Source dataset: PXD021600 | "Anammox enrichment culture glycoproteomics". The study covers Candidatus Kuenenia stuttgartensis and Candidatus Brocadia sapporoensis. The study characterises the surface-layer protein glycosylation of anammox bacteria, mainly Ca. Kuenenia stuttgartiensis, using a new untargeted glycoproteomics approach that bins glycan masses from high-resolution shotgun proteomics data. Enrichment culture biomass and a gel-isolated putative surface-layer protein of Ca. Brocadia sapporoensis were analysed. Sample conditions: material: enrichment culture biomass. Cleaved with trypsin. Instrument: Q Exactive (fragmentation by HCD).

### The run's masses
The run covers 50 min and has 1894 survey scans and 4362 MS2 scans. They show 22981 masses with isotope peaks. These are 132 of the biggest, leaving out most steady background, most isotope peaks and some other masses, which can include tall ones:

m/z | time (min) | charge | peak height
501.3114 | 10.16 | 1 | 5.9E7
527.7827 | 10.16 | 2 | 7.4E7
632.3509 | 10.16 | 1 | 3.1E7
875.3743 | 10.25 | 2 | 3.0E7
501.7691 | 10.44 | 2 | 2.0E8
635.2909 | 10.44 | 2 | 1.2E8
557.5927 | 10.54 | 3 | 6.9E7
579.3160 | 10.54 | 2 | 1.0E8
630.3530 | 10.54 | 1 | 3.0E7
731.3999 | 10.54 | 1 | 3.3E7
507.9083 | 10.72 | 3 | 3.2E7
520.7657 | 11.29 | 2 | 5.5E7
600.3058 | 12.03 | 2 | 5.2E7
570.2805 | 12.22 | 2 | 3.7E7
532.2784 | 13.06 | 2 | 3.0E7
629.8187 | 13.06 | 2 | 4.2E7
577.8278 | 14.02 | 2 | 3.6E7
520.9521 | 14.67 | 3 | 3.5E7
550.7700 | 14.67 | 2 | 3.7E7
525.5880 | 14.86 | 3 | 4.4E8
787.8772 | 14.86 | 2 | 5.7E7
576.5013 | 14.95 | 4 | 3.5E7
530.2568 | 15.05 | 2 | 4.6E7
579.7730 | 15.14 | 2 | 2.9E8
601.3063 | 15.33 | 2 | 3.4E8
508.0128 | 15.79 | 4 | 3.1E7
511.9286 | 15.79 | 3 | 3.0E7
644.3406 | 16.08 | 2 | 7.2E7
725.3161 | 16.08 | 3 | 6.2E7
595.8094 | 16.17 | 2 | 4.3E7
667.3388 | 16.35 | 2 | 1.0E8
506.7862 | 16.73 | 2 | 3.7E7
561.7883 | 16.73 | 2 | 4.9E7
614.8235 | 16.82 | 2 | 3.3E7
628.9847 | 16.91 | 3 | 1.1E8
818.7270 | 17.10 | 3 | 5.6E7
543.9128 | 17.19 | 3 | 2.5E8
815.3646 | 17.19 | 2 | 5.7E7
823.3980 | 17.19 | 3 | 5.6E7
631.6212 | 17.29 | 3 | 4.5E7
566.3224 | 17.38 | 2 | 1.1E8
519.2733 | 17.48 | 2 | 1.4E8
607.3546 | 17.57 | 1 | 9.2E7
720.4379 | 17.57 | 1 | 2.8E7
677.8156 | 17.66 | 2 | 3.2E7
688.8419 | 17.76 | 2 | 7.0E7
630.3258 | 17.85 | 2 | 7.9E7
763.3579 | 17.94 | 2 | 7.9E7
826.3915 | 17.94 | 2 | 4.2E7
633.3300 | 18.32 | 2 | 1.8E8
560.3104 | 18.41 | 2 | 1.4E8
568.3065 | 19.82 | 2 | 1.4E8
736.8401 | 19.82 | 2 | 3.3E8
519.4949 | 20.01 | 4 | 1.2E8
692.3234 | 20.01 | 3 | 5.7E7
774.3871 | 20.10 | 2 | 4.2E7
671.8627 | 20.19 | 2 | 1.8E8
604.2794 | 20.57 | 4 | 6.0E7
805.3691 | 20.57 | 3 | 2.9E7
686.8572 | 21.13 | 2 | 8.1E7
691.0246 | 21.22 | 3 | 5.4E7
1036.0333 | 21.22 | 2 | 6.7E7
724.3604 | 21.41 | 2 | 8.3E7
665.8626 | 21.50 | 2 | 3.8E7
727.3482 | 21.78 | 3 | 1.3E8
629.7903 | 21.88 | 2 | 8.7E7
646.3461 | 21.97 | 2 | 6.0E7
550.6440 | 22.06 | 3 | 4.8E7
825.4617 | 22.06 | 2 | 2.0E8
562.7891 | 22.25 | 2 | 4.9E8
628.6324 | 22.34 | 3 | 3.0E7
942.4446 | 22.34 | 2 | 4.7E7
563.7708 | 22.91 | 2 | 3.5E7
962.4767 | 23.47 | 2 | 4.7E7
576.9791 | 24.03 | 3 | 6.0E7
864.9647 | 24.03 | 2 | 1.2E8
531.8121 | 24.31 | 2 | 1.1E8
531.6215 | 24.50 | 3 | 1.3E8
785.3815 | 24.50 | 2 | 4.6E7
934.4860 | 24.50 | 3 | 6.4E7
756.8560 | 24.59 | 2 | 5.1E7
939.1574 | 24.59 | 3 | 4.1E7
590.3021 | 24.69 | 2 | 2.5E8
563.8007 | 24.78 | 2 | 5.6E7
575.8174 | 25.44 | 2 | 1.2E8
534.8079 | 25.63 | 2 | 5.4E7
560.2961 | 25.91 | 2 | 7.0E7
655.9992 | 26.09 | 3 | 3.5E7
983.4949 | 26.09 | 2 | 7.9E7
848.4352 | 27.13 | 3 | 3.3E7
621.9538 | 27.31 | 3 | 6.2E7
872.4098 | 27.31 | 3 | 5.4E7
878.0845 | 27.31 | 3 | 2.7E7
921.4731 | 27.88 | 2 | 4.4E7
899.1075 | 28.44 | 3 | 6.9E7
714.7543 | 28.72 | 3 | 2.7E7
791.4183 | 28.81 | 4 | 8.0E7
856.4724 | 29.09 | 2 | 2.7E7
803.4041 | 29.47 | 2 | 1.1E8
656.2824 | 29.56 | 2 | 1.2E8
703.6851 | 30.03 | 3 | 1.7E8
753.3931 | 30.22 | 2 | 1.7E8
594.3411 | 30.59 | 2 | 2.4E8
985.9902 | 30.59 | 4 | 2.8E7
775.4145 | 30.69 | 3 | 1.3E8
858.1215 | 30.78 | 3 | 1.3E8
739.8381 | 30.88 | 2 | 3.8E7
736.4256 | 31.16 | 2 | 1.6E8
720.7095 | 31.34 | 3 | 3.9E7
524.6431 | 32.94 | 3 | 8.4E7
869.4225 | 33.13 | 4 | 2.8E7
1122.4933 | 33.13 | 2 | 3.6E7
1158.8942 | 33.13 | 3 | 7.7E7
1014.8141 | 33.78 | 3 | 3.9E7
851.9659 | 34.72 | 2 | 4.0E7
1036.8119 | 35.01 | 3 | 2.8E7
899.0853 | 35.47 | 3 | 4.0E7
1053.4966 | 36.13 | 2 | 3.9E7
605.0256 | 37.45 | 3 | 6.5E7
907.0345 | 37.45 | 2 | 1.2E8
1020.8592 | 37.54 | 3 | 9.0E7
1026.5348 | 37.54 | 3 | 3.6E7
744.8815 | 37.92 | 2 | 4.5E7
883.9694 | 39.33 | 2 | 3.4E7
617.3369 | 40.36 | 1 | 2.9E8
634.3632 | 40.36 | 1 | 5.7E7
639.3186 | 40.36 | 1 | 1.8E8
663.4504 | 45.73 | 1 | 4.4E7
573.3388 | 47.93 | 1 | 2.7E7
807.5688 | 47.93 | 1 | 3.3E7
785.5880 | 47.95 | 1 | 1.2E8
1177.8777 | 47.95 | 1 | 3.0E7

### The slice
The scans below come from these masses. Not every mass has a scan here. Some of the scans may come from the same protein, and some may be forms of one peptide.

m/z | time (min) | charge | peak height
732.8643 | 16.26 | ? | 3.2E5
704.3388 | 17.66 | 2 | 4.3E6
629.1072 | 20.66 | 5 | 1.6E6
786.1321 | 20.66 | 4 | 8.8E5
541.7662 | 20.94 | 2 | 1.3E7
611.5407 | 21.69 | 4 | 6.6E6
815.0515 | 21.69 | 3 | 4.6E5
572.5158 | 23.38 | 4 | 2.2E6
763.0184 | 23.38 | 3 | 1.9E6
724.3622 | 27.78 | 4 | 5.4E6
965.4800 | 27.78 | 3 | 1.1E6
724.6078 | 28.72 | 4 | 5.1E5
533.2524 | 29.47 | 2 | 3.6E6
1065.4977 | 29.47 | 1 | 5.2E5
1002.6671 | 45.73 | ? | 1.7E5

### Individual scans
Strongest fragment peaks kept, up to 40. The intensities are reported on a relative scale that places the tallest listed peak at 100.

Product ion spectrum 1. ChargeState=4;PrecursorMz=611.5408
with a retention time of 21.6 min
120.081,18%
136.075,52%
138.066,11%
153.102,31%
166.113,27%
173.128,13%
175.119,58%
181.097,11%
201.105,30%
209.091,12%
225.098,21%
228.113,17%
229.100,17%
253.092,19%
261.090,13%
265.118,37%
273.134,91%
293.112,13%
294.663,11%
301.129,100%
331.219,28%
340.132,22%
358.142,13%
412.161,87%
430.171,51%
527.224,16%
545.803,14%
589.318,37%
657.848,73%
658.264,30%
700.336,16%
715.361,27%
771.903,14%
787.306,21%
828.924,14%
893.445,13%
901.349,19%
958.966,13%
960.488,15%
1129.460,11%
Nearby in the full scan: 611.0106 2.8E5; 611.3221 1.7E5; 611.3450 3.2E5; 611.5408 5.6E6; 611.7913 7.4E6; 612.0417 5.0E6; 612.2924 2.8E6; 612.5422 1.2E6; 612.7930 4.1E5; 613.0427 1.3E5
Interpreted peaks: y1 = 175.119, y2 = 331.219, y2^2 = 166.113, y4^2 = 294.663, y8^2 = 545.803, y9^2 = 589.318, y10^2 = 657.848, y11^2 = 715.361, y12^2 = 771.903, y13^2 = 828.924, y14^2 = 893.445, y15^2 = 958.966, b2 = 301.129, b3 = 430.171, b4 = 527.224, b5 = 658.264, b6 = 787.306, b7 = 901.349, b9 = 1129.460, y5-17 = 700.336, y7-17 = 960.488, b3-18 = 412.161, a2 = 273.134, int. PM-28 = 201.105, int. HS = 225.098, int. PM = 229.100, int. DH = 253.092, int. ME = 261.090, int. YE-28 = 265.118, int. YE = 293.112, int. EPM-18 = 340.132, int. EPM = 358.142, imm. F = 120.081, imm. Y = 136.075
Ranked matches:
* HYEPMENLDHSIFIEQERR (99%)
Source protein: Putative hydroxylamine oxidoreductase hao (hao_2, A0A2C9CG41, Kuenenia stuttgartiensis)

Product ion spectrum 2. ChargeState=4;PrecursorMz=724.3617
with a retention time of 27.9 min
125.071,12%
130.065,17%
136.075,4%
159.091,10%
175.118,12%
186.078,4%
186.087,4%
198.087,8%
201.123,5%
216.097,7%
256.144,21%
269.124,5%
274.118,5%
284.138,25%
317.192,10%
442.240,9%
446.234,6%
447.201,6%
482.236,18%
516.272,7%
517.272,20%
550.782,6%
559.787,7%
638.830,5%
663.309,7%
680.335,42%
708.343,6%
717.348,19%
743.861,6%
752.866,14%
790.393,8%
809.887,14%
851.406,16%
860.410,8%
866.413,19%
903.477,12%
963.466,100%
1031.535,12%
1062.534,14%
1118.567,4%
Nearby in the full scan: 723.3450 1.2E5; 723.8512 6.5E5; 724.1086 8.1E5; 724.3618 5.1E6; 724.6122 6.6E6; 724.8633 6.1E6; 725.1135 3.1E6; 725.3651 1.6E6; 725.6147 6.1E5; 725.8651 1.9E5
Interpreted peaks: y1 = 175.118, y3 = 317.192, y4 = 446.234, y5 = 517.272, y6 = 680.335, y7 = 866.413, y8 = 963.466, y8^2 = 482.236, y9 = 1062.534, y11^2 = 638.830, b4 = 442.240, b7 = 790.393, b8 = 903.477, b9 = 1031.535, b9^2 = 516.272, b10 = 1118.567, b10^2 = 559.787, b12^2 = 717.348, b13^2 = 752.866, b14^2 = 809.887, b15^2 = 860.410, y6-17 = 663.309, b10-18^2 = 550.782, b12-18^2 = 708.343, b13-18^2 = 743.861, b15-18^2 = 851.406, a2 = 201.123, int. AN = 186.087, int. QS-18 = 198.087, int. QS = 216.097, int. PW-28 = 256.144, int. SW = 274.118, int. PW = 284.138, int. PWY = 447.201, imm. Y = 136.075, imm. W = 159.091
Ranked matches:
* EVGRPNHLQSWEANTIVPWYAEAAR (70%)
* EVGRPNHIQSWEANTIVPWYAEAAR (30%)
I/L variants: identical fragment masses.
Source protein: Putative hydroxylamine oxidoreductase hao (hao_2, A0A2C9CG41, Kuenenia stuttgartiensis)

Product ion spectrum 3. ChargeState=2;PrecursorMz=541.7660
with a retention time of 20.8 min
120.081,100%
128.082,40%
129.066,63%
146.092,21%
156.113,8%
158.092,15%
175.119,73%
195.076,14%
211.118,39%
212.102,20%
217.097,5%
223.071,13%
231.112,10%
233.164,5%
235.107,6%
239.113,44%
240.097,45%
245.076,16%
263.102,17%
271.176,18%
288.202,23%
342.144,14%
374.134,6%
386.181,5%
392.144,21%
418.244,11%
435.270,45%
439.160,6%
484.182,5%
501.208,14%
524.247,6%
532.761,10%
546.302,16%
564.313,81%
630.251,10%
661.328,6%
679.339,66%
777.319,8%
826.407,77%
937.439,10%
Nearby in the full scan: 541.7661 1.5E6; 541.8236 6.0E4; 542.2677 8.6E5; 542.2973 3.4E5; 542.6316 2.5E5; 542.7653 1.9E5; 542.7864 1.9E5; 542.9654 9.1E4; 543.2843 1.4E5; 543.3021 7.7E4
Interpreted peaks: y1 = 175.119, y2 = 288.202, y3 = 435.270, y4 = 564.313, y5 = 679.339, y6 = 826.407, y1-17 = 158.092, y2-17 = 271.176, y3-17 = 418.244, y4-18 = 546.302, y5-18 = 661.328, y7-17 = 937.439, b2-18 = 239.113, b2-17 = 240.097, b3-18 = 386.181, b4-18 = 501.208, b5-18 = 630.251, b6-18 = 777.319, p-18^2 = 532.761, int. FD-28 = 235.107, int. DE = 245.076, int. FD = 263.102, int. FDE-18 = 374.134, int. FDE = 392.144, imm. F = 120.081
Ranked matches:
* QQFDEFLR (99%)
Source protein: Putative hydroxylamine oxidoreductase hao (hao_2, A0A2C9CG41, Kuenenia stuttgartiensis)

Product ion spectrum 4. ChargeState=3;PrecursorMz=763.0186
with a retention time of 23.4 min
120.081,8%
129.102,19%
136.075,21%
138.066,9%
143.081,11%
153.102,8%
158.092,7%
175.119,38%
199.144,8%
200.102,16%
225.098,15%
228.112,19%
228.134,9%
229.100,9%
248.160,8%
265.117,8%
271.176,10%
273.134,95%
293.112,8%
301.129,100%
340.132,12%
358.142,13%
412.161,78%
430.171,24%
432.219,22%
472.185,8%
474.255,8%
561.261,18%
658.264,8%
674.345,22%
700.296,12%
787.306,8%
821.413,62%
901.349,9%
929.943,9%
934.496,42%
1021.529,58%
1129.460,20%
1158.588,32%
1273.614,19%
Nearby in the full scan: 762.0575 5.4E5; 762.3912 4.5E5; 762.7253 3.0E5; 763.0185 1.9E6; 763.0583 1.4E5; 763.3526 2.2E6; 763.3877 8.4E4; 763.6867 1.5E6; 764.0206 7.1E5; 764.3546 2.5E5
Against scan 1, the neutral mass is about 156.10 Da lighter. Shared peaks include that scan's b2, b3, b5, b6, b7, b9 and y1.
Interpreted peaks: y1 = 175.119, y3 = 432.219, y4 = 561.261, y5 = 674.345, y6 = 821.413, y7 = 934.496, y8 = 1021.529, y9 = 1158.588, y10 = 1273.614, b2 = 301.129, b3 = 430.171, b5 = 658.264, b6 = 787.306, b7 = 901.349, b9 = 1129.460, y1-17 = 158.092, b3-18 = 412.161, a2 = 273.134, int. HS = 225.098, int. NL = 228.134, int. PM = 229.100, int. YE-28 = 265.117, int. YE = 293.112, int. EPM-18 = 340.132, int. EPM = 358.142, int. PMEN = 472.185, int. PMENLD = 700.296, imm. F = 120.081, imm. Y = 136.075
Ranked matches:
* HYEPMENLDHSIFIEQER (99%)
Source protein: Putative hydroxylamine oxidoreductase hao (hao_2, A0A2C9CG41, Kuenenia stuttgartiensis)

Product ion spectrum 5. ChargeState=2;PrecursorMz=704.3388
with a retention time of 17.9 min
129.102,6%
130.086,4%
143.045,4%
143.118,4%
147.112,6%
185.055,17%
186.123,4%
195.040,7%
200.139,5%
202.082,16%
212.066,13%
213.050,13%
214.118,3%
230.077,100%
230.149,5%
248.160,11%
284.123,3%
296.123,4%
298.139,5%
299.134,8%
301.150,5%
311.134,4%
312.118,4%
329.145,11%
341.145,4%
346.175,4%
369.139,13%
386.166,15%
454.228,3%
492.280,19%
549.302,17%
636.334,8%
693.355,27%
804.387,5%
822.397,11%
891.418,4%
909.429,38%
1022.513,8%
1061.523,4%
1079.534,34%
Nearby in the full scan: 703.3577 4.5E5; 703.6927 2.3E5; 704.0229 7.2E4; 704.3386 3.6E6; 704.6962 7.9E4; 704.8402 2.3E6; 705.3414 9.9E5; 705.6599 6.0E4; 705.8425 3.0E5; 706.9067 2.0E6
Interpreted peaks: y1 = 147.112, y2 = 248.160, y4 = 492.280, y5 = 549.302, y6 = 636.334, y7 = 693.355, y8 = 822.397, y9 = 909.429, y10 = 1022.513, y11 = 1079.534, b2 = 230.077, b3 = 329.145, b4 = 386.166, y1-18 = 129.102, y1-17 = 130.086, y2-18 = 230.149, y8-18 = 804.387, y9-18 = 891.418, y11-18 = 1061.523, b2-18 = 212.066, b2-17 = 213.050, b3-18 = 311.134, b3-17 = 312.118, b4-17 = 369.139, a2 = 202.082, a3 = 301.150, int. NV-28 = 186.123, int. NV = 214.118, int. GSGP = 299.134, int. PFT = 346.175
Ranked matches:
* DNVGLSEGSGPFTK (99%)
Source protein: Putative hydroxylamine oxidoreductase hao (hao_2, A0A2C9CG41, Kuenenia stuttgartiensis)

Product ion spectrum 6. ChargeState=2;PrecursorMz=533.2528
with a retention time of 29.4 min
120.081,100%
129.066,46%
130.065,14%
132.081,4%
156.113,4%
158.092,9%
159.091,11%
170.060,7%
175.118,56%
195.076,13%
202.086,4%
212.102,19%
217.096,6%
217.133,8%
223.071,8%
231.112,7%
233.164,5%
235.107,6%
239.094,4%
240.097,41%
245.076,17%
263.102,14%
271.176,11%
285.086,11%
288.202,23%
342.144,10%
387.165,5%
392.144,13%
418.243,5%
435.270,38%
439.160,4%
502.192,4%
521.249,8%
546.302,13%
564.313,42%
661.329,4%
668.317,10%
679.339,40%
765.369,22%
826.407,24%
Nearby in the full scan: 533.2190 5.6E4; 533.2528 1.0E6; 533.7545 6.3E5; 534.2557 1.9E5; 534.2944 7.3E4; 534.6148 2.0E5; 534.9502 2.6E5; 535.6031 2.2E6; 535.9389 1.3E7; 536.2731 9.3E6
Against scan 3, this peptide measures about 17.03 Da lighter. The peaks in common include that scan's y1, y2, y3, y4, y5 and y6.
Interpreted peaks: y1 = 175.118, y2 = 288.202, y3 = 435.270, y4 = 564.313, y5 = 679.339, y6 = 826.407, b2 = 240.097, b3 = 387.165, b4 = 502.192, y1-17 = 158.092, y2-17 = 271.176, y3-17 = 418.243, y4-18 = 546.302, y5-18 = 661.329, b2-17 = 223.071, a2 = 212.102, int. FD-28 = 235.107, int. DE = 245.076, int. FD = 263.102, int. FDE = 392.144, imm. F = 120.081
Ranked matches:
* (-17.03)-QQFDEFLR (99%)
Source protein: Putative hydroxylamine oxidoreductase hao (hao_2, A0A2C9CG41, Kuenenia stuttgartiensis)

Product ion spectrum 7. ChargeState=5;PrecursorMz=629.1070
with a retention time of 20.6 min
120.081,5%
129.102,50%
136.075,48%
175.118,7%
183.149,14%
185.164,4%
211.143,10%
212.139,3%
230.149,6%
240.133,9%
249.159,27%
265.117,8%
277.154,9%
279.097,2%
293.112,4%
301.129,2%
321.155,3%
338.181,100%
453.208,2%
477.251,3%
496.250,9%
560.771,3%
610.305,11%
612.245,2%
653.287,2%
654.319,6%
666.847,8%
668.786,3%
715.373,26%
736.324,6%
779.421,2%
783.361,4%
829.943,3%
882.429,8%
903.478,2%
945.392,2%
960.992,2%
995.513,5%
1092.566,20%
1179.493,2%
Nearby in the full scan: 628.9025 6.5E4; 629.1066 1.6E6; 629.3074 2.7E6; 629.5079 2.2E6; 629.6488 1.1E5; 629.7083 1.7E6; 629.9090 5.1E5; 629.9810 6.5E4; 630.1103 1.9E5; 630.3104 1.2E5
Interpreted peaks: y1 = 175.118, y2 = 338.181, y3 = 453.208, y6 = 736.324, y8^2 = 496.250, y9^2 = 560.771, y10^2 = 610.305, y11^2 = 666.847, y12^2 = 715.373, y12^3 = 477.251, y13^2 = 779.421, y14^2 = 829.943, y15^2 = 903.478, y16^2 = 960.992, b2 = 277.154, b10^2 = 668.786, y2-17 = 321.155, a2 = 249.159, int. PL-28 = 183.149, int. PL = 211.143, int. TK-18 = 212.139, int. TK = 230.149, int. YE-28 = 265.117, int. YD = 279.097, int. YE = 293.112, int. HY = 301.129, imm. F = 120.081, imm. Y = 136.075
Ranked matches:
* IYEKEEEHYDFTKPLVEVRPGEDYR (99%)
Source protein: Putative hydroxylamine oxidoreductase hao (hao_2, A0A2C9CG41, Kuenenia stuttgartiensis)

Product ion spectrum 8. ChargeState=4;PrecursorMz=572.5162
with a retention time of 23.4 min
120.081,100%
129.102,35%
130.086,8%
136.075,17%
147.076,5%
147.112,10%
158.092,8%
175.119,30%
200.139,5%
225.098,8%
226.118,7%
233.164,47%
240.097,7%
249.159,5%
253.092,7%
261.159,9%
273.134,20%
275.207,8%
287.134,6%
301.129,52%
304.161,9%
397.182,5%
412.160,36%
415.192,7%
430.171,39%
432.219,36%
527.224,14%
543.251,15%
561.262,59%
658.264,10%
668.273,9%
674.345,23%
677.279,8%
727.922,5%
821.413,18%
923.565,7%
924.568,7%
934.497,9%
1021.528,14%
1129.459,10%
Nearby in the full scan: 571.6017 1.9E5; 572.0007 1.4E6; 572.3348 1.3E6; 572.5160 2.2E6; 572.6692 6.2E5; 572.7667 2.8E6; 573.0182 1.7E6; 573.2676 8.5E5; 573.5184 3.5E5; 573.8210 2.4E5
Same neutral mass as scan 4, in a different charge state and at about the same time. Recurring here: that scan's b9, y1, y3, y4, y5, y6, y7 and y8.
Interpreted peaks: y1 = 175.119, y2 = 304.161, y3 = 432.219, y4 = 561.262, y5 = 674.345, y6 = 821.413, y7 = 934.497, y8 = 1021.528, b2 = 301.129, b3 = 430.171, b4 = 527.224, b5 = 658.264, b9 = 1129.459, b11^2 = 677.279, y1-17 = 158.092, y2-17 = 287.134, y3-17 = 415.192, y4-18 = 543.251, b3-18 = 412.160, b11-18^2 = 668.273, a2 = 273.134, int. HS = 225.098, int. IF-28 = 233.164, int. DH = 253.092, int. IF = 261.159, imm. F = 120.081, imm. Y = 136.075
Ranked matches:
* HYEPMENLDHSIFIEQER (99%)
Source protein: Putative hydroxylamine oxidoreductase hao (hao_2, A0A2C9CG41, Kuenenia stuttgartiensis)

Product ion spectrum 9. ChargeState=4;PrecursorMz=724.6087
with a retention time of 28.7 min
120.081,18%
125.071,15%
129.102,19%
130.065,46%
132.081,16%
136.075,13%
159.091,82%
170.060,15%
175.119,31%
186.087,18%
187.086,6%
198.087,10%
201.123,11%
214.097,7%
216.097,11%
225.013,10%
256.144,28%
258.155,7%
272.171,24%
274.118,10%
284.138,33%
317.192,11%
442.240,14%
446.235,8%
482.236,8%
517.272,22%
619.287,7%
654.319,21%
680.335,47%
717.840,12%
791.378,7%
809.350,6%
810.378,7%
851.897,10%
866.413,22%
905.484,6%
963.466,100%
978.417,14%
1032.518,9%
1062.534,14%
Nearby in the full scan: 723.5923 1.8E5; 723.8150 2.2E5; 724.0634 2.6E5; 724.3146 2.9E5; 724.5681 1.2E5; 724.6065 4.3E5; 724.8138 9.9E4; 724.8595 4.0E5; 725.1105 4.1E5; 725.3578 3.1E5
Interpreted peaks: y1 = 175.119, y3 = 317.192, y4 = 446.235, y5 = 517.272, y6 = 680.335, y7 = 866.413, y8 = 963.466, y8^2 = 482.236, y9 = 1062.534, b4 = 442.240, b6 = 654.319, b7 = 791.378, b9 = 1032.518, b12^2 = 717.840, b14^2 = 810.378, b15-18^2 = 851.897, a2 = 201.123, int. AN = 186.087, int. QS-18 = 198.087, int. QS = 216.097, int. PW-28 = 256.144, int. SW = 274.118, int. PW = 284.138, imm. Y = 136.075, imm. W = 159.091
Ranked matches:
* EVGRPN(+0.98)HLQSWEANTIVPWYAEAAR (70%)
* EVGRPN(+0.98)HIQSWEANTIVPWYAEAAR (25%)
I/L variants: identical fragment masses.
Source protein: Putative hydroxylamine oxidoreductase hao (hao_2, A0A2C9CG41, Kuenenia stuttgartiensis)

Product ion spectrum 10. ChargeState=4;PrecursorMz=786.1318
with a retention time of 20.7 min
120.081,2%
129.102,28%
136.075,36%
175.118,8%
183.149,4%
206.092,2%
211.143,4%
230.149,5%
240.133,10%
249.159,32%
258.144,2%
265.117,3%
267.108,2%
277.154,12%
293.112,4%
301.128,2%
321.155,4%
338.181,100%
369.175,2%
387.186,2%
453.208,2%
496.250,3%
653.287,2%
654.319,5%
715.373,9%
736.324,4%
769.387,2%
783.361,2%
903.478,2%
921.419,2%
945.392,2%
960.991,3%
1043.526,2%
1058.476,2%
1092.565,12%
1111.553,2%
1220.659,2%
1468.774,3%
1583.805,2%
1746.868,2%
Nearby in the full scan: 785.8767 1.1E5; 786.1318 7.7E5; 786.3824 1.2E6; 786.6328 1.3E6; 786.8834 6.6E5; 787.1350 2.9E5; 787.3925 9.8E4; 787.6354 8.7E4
The same neutral mass as scan 7, at another charge and at about the same time. The peaks in common include that scan's y1, y2, y3, y6, y8^2, y12^2, y15^2 and y16^2.
Interpreted peaks: y1 = 175.118, y2 = 338.181, y3 = 453.208, y6 = 736.324, y8^2 = 496.250, y12^2 = 715.373, y15^2 = 903.478, y16^2 = 960.991, b2 = 277.154, b7 = 921.419, b8 = 1058.476, y2-17 = 321.155, a2 = 249.159, int. PL-28 = 183.149, int. PL = 211.143, int. TK = 230.149, int. EK-18 = 240.133, int. EK = 258.144, int. YE-28 = 265.117, int. EH = 267.108, int. YE = 293.112, int. HY = 301.128, int. EKE-18 = 369.175, int. EKE = 387.186, imm. F = 120.081, imm. Y = 136.075
Ranked matches:
* IYEKEEEHYDFTKPLVEVRPGEDYR (90%)
Source protein: Putative hydroxylamine oxidoreductase hao (hao_2, A0A2C9CG41, Kuenenia stuttgartiensis)

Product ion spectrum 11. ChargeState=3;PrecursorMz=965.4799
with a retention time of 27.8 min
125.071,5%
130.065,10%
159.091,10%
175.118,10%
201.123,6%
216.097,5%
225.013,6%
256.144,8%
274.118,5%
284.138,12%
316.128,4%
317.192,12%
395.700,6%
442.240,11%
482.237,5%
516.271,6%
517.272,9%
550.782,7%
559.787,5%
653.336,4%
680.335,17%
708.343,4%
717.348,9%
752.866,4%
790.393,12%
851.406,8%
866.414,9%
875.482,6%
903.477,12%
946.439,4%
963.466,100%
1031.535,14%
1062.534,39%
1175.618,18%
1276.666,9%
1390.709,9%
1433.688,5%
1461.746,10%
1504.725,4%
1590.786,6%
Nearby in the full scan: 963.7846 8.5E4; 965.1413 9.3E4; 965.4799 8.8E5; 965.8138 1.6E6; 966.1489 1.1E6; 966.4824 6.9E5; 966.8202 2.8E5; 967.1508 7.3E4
Interpreted peaks: y1 = 175.118, y3 = 317.192, y5 = 517.272, y6 = 680.335, y7 = 866.414, y8 = 963.466, y8^2 = 482.237, y9 = 1062.534, y10 = 1175.618, y11 = 1276.666, y12 = 1390.709, y13 = 1461.746, y14 = 1590.786, b4 = 442.240, b6 = 653.336, b7 = 790.393, b7^2 = 395.700, b8 = 903.477, b9 = 1031.535, b9^2 = 516.271, b10^2 = 559.787, b12 = 1433.688, b12^2 = 717.348, b13 = 1504.725, b13^2 = 752.866, y8-17 = 946.439, b10-18^2 = 550.782, b12-18^2 = 708.343, b15-18^2 = 851.406, a2 = 201.123, a8 = 875.482, int. QS = 216.097, int. PW-28 = 256.144, int. SW = 274.118, int. PW = 284.138, int. WE = 316.128, imm. W = 159.091
Ranked matches:
* EVGRPNHLQSWEANTIVPWYAEAAR (70%)
* EVGRPNHIQSWEANTIVPWYAEAAR (30%)
I/L variants: identical fragment masses.
Source protein: Putative hydroxylamine oxidoreductase hao (hao_2, A0A2C9CG41, Kuenenia stuttgartiensis)

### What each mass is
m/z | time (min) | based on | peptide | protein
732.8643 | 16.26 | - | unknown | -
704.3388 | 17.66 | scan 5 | DNVGLSEGSGPFTK | Putative hydroxylamine oxidoreductase hao (A0A2C9CG41)
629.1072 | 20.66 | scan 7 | IYEKEEEHYDFTKPLVEVRPGEDYR | Putative hydroxylamine oxidoreductase hao (A0A2C9CG41)
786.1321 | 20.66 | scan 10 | IYEKEEEHYDFTKPLVEVRPGEDYR | Putative hydroxylamine oxidoreductase hao (A0A2C9CG41)
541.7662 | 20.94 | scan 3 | QQFDEFLR | Putative hydroxylamine oxidoreductase hao (A0A2C9CG41)
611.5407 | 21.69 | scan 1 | HYEPMENLDHSIFIEQERR | Putative hydroxylamine oxidoreductase hao (A0A2C9CG41)
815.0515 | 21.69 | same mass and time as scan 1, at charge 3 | HYEPMENLDHSIFIEQERR | Putative hydroxylamine oxidoreductase hao (A0A2C9CG41)
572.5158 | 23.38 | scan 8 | HYEPMENLDHSIFIEQER | Putative hydroxylamine oxidoreductase hao (A0A2C9CG41)
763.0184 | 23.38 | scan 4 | HYEPMENLDHSIFIEQER | Putative hydroxylamine oxidoreductase hao (A0A2C9CG41)
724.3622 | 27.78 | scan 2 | EVGRPNHLQSWEANTIVPWYAEAAR (I or L uncertain) | Putative hydroxylamine oxidoreductase hao (A0A2C9CG41)
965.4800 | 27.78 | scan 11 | EVGRPNHLQSWEANTIVPWYAEAAR (I or L uncertain) | Putative hydroxylamine oxidoreductase hao (A0A2C9CG41)
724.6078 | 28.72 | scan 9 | EVGRPN(+0.98)HLQSWEANTIVPWYAEAAR (I or L uncertain) | Putative hydroxylamine oxidoreductase hao (A0A2C9CG41)
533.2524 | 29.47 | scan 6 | (-17.03)-QQFDEFLR | Putative hydroxylamine oxidoreductase hao (A0A2C9CG41)
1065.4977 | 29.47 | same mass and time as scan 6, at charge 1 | (-17.03)-QQFDEFLR | Putative hydroxylamine oxidoreductase hao (A0A2C9CG41)
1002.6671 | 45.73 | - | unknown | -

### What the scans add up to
- Scans 1, 2, 3, 4, 5, 6, 7, 8, 9, 10 and 11: 6 peptides of Putative hydroxylamine oxidoreductase hao (hao_2, A0A2C9CG41, Kuenenia stuttgartiensis). These scans cover residues 58-71, 87-105, 183-190, 193-217 and 280-304 of its 545 residues.